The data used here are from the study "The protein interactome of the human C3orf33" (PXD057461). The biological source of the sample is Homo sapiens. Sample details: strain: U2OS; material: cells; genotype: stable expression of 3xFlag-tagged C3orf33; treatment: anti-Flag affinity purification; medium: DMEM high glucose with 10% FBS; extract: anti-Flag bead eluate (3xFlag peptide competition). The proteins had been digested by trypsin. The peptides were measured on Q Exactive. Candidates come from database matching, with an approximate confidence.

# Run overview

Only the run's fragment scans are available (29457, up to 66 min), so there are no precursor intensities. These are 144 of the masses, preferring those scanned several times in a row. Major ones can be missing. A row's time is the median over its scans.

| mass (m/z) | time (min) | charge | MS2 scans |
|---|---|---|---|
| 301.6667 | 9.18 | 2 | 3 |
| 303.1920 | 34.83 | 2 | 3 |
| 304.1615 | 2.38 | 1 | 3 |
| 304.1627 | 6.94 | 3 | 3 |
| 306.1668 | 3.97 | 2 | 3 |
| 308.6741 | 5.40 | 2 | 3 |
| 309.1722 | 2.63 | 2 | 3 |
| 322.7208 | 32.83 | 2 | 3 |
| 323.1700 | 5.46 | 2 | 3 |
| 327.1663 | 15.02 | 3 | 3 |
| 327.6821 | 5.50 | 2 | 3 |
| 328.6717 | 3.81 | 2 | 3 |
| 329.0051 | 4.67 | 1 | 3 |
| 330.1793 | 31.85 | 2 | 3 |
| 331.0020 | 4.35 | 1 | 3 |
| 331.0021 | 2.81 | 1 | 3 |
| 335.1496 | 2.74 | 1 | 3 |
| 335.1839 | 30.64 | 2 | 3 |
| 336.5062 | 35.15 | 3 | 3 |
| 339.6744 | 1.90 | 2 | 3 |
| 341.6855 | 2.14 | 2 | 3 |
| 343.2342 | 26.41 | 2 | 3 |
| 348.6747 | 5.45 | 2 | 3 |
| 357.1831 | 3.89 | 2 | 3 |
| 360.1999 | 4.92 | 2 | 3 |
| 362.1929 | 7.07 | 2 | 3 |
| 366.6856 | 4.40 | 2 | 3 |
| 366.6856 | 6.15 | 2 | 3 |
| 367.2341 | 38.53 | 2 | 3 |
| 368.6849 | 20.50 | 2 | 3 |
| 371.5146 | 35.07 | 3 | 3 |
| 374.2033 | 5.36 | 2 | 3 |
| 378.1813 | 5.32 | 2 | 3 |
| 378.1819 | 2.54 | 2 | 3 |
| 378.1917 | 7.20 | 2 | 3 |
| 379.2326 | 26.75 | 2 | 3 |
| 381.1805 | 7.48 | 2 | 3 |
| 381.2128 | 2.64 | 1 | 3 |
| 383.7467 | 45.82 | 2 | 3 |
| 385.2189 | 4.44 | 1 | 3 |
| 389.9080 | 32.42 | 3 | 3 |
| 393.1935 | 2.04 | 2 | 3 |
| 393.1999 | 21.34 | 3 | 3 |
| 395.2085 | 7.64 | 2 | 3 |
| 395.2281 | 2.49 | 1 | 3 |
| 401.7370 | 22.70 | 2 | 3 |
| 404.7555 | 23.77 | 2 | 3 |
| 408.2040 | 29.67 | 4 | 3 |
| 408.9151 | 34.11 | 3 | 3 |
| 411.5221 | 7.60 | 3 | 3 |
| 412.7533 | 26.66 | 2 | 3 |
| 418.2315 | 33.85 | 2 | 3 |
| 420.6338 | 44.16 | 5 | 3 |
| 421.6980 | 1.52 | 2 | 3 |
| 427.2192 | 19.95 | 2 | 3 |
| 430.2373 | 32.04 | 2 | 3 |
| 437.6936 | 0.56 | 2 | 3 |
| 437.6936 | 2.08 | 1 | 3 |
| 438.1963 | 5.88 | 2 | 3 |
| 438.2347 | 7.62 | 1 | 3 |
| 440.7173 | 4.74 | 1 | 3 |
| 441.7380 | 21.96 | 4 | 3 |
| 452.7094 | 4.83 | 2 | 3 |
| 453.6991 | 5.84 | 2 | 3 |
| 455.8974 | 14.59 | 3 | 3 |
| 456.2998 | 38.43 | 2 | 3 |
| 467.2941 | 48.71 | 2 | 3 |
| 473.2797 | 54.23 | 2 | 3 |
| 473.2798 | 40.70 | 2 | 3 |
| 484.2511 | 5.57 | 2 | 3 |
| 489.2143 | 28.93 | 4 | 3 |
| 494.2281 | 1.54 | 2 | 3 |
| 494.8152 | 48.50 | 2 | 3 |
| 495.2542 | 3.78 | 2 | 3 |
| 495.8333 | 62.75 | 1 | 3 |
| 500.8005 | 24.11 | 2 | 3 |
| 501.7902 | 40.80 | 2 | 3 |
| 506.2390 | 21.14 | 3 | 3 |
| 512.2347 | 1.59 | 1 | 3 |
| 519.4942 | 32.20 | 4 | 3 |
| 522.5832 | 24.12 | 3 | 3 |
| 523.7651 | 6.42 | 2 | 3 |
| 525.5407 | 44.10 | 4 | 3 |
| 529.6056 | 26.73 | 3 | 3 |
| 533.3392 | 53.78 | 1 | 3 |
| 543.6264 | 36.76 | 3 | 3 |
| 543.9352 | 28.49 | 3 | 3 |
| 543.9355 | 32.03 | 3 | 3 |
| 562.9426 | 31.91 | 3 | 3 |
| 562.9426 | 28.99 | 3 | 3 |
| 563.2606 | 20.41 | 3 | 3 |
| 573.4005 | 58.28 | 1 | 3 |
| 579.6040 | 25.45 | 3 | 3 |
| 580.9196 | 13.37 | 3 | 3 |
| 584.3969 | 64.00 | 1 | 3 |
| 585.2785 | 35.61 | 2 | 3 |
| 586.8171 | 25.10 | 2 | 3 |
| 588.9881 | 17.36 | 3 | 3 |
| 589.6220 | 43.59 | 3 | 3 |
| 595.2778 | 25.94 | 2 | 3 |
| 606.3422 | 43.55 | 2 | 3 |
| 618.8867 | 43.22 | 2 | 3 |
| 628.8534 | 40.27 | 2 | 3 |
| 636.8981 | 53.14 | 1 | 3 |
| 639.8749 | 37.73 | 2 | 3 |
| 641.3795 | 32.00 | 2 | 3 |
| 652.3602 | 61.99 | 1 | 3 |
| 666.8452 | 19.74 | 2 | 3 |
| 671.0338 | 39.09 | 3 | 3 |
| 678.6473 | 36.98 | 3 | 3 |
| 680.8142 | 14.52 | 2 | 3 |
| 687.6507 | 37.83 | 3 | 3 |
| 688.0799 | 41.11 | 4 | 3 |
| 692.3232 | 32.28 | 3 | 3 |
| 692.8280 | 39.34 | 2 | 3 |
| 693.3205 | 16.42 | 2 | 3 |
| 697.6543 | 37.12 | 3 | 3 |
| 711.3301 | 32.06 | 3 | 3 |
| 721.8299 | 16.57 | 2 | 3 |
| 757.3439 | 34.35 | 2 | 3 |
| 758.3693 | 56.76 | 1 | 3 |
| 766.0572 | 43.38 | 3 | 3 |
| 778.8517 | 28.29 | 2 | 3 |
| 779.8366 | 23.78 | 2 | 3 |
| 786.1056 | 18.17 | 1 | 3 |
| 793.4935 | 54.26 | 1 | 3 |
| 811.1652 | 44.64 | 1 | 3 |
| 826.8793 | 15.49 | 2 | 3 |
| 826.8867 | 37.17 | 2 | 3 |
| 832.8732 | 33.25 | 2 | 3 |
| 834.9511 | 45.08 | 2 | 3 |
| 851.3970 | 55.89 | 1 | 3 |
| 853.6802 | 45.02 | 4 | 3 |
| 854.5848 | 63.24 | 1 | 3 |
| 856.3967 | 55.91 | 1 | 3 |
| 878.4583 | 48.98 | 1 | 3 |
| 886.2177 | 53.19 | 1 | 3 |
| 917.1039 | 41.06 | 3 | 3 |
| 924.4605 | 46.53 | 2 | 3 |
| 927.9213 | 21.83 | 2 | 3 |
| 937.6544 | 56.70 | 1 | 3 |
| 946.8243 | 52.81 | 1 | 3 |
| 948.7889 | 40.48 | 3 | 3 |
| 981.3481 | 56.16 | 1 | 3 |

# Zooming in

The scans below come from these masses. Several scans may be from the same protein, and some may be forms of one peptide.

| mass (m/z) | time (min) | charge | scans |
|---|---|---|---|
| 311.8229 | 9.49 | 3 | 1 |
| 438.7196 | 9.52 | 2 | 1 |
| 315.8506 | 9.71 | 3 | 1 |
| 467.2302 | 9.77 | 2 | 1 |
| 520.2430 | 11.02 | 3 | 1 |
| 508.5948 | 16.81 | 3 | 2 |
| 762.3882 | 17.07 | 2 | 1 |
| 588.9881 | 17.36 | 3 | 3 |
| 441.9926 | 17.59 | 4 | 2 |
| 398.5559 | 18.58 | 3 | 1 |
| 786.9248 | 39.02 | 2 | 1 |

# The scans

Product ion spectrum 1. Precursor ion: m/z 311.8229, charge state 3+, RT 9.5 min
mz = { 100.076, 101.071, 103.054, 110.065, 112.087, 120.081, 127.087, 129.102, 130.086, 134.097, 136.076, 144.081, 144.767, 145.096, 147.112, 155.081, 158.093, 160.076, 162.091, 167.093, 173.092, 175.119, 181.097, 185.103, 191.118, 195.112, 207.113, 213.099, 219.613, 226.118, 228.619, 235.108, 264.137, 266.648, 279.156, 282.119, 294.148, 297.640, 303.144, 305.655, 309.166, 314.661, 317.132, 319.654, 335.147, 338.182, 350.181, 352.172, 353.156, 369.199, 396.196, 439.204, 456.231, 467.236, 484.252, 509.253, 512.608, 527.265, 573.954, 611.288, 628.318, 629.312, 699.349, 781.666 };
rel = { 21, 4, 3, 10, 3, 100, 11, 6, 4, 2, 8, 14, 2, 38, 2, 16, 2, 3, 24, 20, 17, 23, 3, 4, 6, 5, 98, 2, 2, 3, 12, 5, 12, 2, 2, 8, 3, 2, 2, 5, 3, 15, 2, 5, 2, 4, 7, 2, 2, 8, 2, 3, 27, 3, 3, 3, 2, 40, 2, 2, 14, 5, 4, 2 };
ID: SFATASH(+57.02)R (0.90)
Interpreted peaks:
imm(R-17): 112.09
imm(F): 120.08
internal AT-28: 145.10
internal AT-18: 155.08
y1-17: 158.09
internal AT: 173.09
y1: 175.12
y2(2+): 185.10
a2: 207.11
y3-18(2+): 219.61
y3(2+): 228.62
b2: 235.11
y4(2+): 264.14
internal SH(+57.02): 282.12
y5-18(2+): 305.66
y5(2+): 314.66
internal ASH(+57.02)-18: 335.15
y6(2+): 350.18
y2-17: 352.17
internal ASH(+57.02): 353.16
y2: 369.20
y3-17: 439.20
y3: 456.23
y4-18: 509.25
y4: 527.27
y5-17: 611.29
y5: 628.32
y6: 699.35

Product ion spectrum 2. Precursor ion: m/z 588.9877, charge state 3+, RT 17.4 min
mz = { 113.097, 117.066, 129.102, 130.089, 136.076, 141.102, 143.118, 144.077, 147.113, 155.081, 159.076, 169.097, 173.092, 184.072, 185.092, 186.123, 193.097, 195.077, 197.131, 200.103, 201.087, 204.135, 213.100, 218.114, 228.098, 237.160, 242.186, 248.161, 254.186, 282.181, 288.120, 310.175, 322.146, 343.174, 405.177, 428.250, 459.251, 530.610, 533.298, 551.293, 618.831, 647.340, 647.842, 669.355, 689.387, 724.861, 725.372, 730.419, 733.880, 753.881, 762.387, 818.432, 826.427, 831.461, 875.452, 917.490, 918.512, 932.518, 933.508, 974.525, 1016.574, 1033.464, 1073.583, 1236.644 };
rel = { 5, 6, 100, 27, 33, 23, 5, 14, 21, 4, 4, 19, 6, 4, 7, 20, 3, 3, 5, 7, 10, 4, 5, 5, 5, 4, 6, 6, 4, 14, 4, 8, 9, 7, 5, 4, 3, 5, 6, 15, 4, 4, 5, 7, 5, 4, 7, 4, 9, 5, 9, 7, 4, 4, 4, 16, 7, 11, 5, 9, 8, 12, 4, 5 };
ID: LKE(+57.02)TGYVVERPSTTK (0.50); (+57.02)-LKETGYVVERPSTTK (0.20); LK(+57.02)ETGYVVERPSTTK (0.05); something else (0.25)
The doubt is over which residue is modified.
Interpreted peaks (best match):
y1-18: 129.10
imm(Y): 136.08
y1: 147.11
b2: 242.19
y2: 248.16
b3: 428.25
y8(2+): 459.25
y5: 533.30
y14(3+): 551.29
y11(2+): 618.83
y12(2+): 669.36
y6: 689.39
y13-17(2+): 753.88
y13(2+): 762.39
y7: 818.43
y14(2+): 826.43
y8: 917.49
y9: 1016.57
y11: 1236.64

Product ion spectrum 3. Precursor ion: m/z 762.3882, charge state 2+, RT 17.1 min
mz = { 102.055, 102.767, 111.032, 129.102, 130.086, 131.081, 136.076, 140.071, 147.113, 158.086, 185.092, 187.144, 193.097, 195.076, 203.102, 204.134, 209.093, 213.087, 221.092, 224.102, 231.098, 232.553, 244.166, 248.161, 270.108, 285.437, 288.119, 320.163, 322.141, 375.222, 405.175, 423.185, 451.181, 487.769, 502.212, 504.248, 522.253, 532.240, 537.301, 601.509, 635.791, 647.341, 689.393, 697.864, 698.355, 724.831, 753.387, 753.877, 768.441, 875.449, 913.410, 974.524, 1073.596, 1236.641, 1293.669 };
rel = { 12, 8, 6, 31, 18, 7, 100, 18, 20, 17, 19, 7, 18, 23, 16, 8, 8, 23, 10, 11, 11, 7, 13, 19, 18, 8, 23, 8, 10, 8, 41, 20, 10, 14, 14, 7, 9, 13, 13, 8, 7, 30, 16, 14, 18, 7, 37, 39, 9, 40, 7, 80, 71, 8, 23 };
ID: ETGYVVE(+57.02)RPSTTK (0.90)
Interpreted peaks:
a1: 102.06
y1-18: 129.10
y1-17: 130.09
imm(Y): 136.08
y1: 147.11
internal PS: 185.09
internal GY-28: 193.10
a2: 203.10
b2-18: 213.09
internal GY: 221.09
b2: 231.10
y2: 248.16
b3-18: 270.11
b3: 288.12
internal GYV: 320.16
internal TGY: 322.14
a4: 423.19
b4: 451.18
y8(2+): 487.77
b5-18: 532.24
y9(2+): 537.30
y11(2+): 647.34
y6: 689.39
y12(2+): 697.86
parent-18(2+): 753.39
parent-17(2+): 753.88
y7: 875.45
y8: 974.52
y9: 1073.60
y10: 1236.64
y11: 1293.67

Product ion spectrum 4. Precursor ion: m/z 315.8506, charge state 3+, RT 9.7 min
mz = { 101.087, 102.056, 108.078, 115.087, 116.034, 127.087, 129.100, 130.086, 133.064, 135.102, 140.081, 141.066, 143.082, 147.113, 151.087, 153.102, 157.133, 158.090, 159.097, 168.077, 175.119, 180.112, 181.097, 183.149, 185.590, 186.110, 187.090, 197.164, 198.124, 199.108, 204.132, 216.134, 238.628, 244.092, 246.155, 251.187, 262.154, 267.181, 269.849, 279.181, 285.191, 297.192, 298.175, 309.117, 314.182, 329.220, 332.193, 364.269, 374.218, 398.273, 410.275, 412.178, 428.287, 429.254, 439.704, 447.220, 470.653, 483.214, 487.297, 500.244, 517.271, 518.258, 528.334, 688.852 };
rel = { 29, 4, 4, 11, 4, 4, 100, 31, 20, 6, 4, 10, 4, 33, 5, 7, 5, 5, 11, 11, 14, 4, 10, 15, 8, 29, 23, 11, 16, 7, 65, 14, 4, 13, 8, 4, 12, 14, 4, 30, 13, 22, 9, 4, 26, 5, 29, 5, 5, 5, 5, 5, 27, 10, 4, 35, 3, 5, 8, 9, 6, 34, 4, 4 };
ID: KSVLADQGK (0.99)
Interpreted peaks:
y1-17: 130.09
y1: 147.11
b2-18: 198.12
b2-17: 199.11
y2: 204.13
b2: 216.13
b3-18: 297.19
b3-17: 298.18
y3-18: 314.18
y3: 332.19
b4-18: 410.28
b4: 428.29
y4: 447.22
y5-18: 500.24
y5: 518.26

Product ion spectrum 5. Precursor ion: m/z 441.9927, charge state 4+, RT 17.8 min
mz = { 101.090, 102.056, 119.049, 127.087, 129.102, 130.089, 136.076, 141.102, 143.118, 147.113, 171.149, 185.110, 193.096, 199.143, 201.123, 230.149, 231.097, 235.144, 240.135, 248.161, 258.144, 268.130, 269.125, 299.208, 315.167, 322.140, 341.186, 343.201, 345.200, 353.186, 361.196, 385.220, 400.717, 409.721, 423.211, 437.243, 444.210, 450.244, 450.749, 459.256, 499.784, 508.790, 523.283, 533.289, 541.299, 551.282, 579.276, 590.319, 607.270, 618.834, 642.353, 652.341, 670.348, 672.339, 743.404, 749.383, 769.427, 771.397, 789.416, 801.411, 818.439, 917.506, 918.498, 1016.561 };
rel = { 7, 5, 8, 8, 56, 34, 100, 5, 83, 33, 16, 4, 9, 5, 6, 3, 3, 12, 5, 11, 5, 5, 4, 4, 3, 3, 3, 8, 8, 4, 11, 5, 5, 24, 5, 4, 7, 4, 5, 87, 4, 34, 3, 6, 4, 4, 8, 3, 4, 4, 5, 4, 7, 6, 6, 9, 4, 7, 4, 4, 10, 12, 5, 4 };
ID: (+57.02)-LKETGYVVERPSTTK (0.65); LK(+57.02)ETGYVVERPSTTK (0.10); something else (0.25)
The doubt is over which residue is modified.
Interpreted peaks (best match):
imm(E): 102.06
y1-18: 129.10
y1-17: 130.09
imm(Y): 136.08
b2-18(2+): 141.10
a1: 143.12
y1: 147.11
internal VV-28: 171.15
internal VV: 199.14
y2-18: 230.15
internal ET: 231.10
y2: 248.16
y5-18(2+): 258.14
b2: 299.21
internal TGY: 322.14
y6(2+): 345.20
internal VER: 385.22
y7-18(2+): 400.72
y7(2+): 409.72
y8(2+): 459.26
y9-18(2+): 499.78
y9(2+): 508.79
y5: 533.29
y10(2+): 590.32
y11(2+): 618.83
b6: 749.38
y14-17(2+): 789.42
y7-17: 801.41
y7: 818.44
y8: 917.51

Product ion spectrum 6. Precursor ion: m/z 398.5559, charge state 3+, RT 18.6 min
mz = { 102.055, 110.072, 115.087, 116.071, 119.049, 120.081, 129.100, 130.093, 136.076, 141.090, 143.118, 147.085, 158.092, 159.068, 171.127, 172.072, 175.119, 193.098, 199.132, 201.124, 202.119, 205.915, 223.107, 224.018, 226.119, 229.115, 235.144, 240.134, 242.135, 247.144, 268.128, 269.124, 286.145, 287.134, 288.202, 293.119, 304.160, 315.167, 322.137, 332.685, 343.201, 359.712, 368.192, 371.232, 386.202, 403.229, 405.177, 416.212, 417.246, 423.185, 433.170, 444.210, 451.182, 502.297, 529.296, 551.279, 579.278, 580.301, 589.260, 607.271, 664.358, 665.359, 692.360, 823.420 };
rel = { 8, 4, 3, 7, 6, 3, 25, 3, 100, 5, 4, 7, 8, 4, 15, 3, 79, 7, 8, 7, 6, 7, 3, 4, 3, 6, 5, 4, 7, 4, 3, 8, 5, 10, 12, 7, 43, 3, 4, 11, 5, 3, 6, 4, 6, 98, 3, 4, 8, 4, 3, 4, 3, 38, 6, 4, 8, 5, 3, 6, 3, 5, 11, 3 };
ID: LKETGYVVER (0.98)
Interpreted peaks:
imm(E): 102.06
imm(Y): 136.08
y1-17: 158.09
y1: 175.12
y3(2+): 202.12
y2-17: 287.13
y2: 304.16
internal TGY: 322.14
b3: 371.23
y3-17: 386.20
y3: 403.23
internal KETG: 416.21
internal ETGY: 451.18
y4: 502.30
b5: 529.30
y5: 665.36
b6: 692.36
y7: 823.42

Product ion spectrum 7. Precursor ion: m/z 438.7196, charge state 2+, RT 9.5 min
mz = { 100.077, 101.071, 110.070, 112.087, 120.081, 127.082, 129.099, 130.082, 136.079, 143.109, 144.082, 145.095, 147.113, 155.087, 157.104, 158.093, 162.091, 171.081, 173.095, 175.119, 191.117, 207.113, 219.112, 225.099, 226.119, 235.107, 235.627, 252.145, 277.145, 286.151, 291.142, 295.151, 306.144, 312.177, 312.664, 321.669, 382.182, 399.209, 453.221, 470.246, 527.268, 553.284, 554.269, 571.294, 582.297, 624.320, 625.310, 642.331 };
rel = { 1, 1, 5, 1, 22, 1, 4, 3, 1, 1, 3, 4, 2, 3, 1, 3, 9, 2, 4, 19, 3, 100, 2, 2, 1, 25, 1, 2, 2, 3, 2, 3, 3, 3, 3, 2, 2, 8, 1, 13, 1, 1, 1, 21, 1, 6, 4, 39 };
Compared with scan 1, this peptide measures about 57.02 Da lighter. Recurring here: that scan's b2 and y1. Shifted by that mass, divided by the ion's charge: that scan's y2 to 312.18, y3 to 399.21, y4 to 470.25, y4(2+) to 235.63, y5 to 571.29.
ID: SFATASHR (0.99)
Interpreted peaks:
imm(H): 110.07
imm(R-17): 112.09
imm(F): 120.08
y1-17: 158.09
y1: 175.12
internal FA-28: 191.12
a2: 207.11
internal FA: 219.11
internal SH: 225.10
b2: 235.11
y4(2+): 235.63
y5-18(2+): 277.15
y5(2+): 286.15
y2-17: 295.15
b3: 306.14
y2: 312.18
y6-18(2+): 312.66
y6(2+): 321.67
y3-17: 382.18
y3: 399.21
y4-17: 453.22
y4: 470.25
y5-18: 553.28
y5-17: 554.27
y5: 571.29
y6-18: 624.32
y6-17: 625.31
y6: 642.33

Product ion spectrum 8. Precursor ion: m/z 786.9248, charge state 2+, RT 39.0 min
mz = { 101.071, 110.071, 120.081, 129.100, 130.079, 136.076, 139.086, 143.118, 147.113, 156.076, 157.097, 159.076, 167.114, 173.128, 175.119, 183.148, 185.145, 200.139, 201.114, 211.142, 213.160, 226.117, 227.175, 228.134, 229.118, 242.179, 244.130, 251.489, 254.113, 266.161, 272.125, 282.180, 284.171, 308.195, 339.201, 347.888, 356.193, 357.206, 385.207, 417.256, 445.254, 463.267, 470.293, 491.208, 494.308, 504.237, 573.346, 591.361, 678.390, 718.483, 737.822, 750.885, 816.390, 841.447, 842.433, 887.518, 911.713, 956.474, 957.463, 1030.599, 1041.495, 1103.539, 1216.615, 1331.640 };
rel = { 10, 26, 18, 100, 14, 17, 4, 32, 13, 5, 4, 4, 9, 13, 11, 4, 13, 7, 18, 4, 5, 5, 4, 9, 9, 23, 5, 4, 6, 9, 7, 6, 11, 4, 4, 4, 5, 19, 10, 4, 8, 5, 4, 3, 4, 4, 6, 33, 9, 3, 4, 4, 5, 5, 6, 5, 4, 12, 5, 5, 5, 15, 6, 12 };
ID: LKDLFDYSPPLHK (0.99)
Interpreted peaks:
imm(H): 110.07
imm(F): 120.08
y1-18: 129.10
imm(Y): 136.08
y1: 147.11
b2: 242.18
y2-18: 266.16
y2: 284.17
internal PPL: 308.20
b3-18: 339.20
b3: 357.21
internal PPLH: 445.25
b4: 470.29
internal DLFD: 491.21
y4: 494.31
y5: 591.36
y6: 678.39
y7: 841.45
y8: 956.47
y9: 1103.54
y10: 1216.62
y11: 1331.64

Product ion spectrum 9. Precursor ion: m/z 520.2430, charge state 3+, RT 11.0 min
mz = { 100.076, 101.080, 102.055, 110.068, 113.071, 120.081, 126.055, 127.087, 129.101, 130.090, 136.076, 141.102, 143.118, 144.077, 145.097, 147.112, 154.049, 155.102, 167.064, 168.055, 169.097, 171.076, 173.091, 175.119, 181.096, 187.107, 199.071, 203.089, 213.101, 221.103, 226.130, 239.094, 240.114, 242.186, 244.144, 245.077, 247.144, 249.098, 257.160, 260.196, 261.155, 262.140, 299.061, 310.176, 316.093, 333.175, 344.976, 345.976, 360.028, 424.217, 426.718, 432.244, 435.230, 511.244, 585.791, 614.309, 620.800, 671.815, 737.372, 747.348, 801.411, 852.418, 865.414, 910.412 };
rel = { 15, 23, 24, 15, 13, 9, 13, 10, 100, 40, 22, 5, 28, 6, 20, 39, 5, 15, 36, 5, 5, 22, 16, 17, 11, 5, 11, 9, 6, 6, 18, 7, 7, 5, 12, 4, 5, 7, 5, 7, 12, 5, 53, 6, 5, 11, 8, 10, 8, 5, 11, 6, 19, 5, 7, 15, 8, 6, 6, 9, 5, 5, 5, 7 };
ID: ESDGFREE(+57.02)KNYK (0.25); ESDGFRE(+57.02)EKNYK (0.25); ESDGFREEK(+57.02)NYK (0.20); something else (0.30)
The doubt is over which residue is modified.
Interpreted peaks (best match):
a1: 102.06
imm(F): 120.08
y1-18: 129.10
imm(Y): 136.08
y1: 147.11
b2-18: 199.07
y2: 310.18
y3: 424.22
y8(2+): 585.79
y9(2+): 614.31
y10(2+): 671.82

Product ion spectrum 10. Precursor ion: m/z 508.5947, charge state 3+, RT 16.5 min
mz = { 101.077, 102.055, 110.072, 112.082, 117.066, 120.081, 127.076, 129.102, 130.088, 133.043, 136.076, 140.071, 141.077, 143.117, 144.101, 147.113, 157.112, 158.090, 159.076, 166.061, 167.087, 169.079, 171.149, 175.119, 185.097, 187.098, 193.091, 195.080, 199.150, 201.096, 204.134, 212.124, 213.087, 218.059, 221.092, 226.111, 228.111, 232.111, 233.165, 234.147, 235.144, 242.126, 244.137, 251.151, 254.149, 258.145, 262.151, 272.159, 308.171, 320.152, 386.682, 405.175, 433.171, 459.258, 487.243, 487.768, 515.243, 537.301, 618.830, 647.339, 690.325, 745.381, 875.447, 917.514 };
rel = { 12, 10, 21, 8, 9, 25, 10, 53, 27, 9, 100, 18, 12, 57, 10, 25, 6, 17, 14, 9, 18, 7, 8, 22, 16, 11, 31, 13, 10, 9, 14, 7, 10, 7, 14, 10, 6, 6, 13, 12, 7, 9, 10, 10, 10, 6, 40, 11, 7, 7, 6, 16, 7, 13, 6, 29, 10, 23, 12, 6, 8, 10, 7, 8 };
Same neutral mass as scan 3, at another charge. Shared peaks include scan 3's y1, y7, y8(2+), y9(2+) and y11(2+).
ID: ETGYVVE(+57.02)RPSTTK (0.65); something else (0.35)
Interpreted peaks:
a1: 102.06
y1-18: 129.10
y1-17: 130.09
imm(Y): 136.08
y1: 147.11
b2-18: 213.09
y5-18(2+): 258.15
b4-18: 433.17
b8-18(2+): 487.24
y8(2+): 487.77
y9(2+): 537.30
y10(2+): 618.83
y11(2+): 647.34
y7: 875.45

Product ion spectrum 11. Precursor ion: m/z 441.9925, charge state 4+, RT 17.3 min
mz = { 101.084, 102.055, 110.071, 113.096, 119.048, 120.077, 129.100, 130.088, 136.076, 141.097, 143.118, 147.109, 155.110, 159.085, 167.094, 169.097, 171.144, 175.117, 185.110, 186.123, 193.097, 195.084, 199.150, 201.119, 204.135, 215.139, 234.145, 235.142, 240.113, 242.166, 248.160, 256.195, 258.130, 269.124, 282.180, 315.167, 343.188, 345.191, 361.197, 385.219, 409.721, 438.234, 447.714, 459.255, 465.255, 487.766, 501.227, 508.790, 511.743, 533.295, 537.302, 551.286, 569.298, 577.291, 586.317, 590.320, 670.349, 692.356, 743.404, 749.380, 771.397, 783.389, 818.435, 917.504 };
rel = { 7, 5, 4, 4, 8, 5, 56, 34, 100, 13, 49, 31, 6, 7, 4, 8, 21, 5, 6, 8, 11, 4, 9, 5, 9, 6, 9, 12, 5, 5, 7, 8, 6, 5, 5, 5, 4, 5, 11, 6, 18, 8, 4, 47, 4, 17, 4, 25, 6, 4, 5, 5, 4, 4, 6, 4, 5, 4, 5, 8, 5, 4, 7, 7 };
ID: (+57.02)-LKETGYVVERPSTTK (0.70); something else (0.30)
Interpreted peaks:
imm(E): 102.06
y1-18: 129.10
y1-17: 130.09
imm(Y): 136.08
a1: 143.12
y2: 248.16
b2-17: 282.18
internal VER: 385.22
y7(2+): 409.72
y8(2+): 459.26
b8-18(2+): 465.26
y9(2+): 508.79
y5: 533.30
b5: 586.32
y10(2+): 590.32
b6: 749.38
y7: 818.44
y8: 917.50

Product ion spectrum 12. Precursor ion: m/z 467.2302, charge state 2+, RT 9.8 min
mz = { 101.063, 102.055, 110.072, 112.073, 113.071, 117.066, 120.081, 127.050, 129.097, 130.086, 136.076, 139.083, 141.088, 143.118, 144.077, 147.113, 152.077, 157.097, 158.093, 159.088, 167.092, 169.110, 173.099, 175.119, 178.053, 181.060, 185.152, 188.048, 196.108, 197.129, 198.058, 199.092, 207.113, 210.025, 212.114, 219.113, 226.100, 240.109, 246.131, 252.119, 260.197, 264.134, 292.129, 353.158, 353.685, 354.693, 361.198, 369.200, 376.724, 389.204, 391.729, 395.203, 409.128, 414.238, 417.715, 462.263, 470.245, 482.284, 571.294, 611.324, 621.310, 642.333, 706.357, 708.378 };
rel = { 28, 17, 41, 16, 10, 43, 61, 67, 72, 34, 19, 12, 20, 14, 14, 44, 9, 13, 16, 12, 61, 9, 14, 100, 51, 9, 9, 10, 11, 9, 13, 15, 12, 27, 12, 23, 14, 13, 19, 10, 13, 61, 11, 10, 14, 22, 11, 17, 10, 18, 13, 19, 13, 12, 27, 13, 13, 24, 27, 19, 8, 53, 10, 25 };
Against scan 7, the neutral mass is about 57.02 Da heavier. The peaks in common include that scan's y1, y4, y5 and y6. Shifted by that mass: that scan's b2 to 292.13.
ID: (+57.02)-SFATASHR (0.85); something else (0.15)
Interpreted peaks:
imm(H): 110.07
a1: 117.07
imm(F): 120.08
y1-17: 158.09
y1: 175.12
a2: 264.13
b2: 292.13
y7(2+): 395.20
y4: 470.25
y5: 571.29
y6: 642.33

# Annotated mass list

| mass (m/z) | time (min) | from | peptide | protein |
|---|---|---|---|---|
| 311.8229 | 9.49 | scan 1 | SFATASH(+57.02)R | BCLAF1 |
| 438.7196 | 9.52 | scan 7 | SFATASHR | BCLAF1 |
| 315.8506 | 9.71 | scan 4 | KSVLADQGK | BCLAF1 |
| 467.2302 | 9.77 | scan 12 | (+57.02)-SFATASHR | BCLAF1 |
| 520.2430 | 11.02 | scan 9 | ESDGFREE(+57.02)KNYK (only a guess) | BCLAF1, if the peptide is right |
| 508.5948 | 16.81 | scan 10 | ETGYVVE(+57.02)RPSTTK (uncertain) | BCLAF1, if the peptide is right |
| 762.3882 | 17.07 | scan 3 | ETGYVVE(+57.02)RPSTTK | BCLAF1 |
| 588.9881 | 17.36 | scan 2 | LKE(+57.02)TGYVVERPSTTK (only a guess) | BCLAF1, if the peptide is right |
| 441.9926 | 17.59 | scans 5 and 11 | (+57.02)-LKETGYVVERPSTTK (uncertain) | BCLAF1, if the peptide is right |
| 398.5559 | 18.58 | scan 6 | LKETGYVVER | BCLAF1 |
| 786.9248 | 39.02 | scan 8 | LKDLFDYSPPLHK | BCLAF1 |

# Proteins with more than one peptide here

- Scans 1, 3, 4, 6, 7, 8 and 12: 5 peptides of Bcl-2-associated transcription factor 1 (BCLAF1, Q9NYF8). These scans cover residues 413-429, 461-475 and 505-517 of its 920 residues. Scans 2, 5, 9, 10 and 11 may belong here too.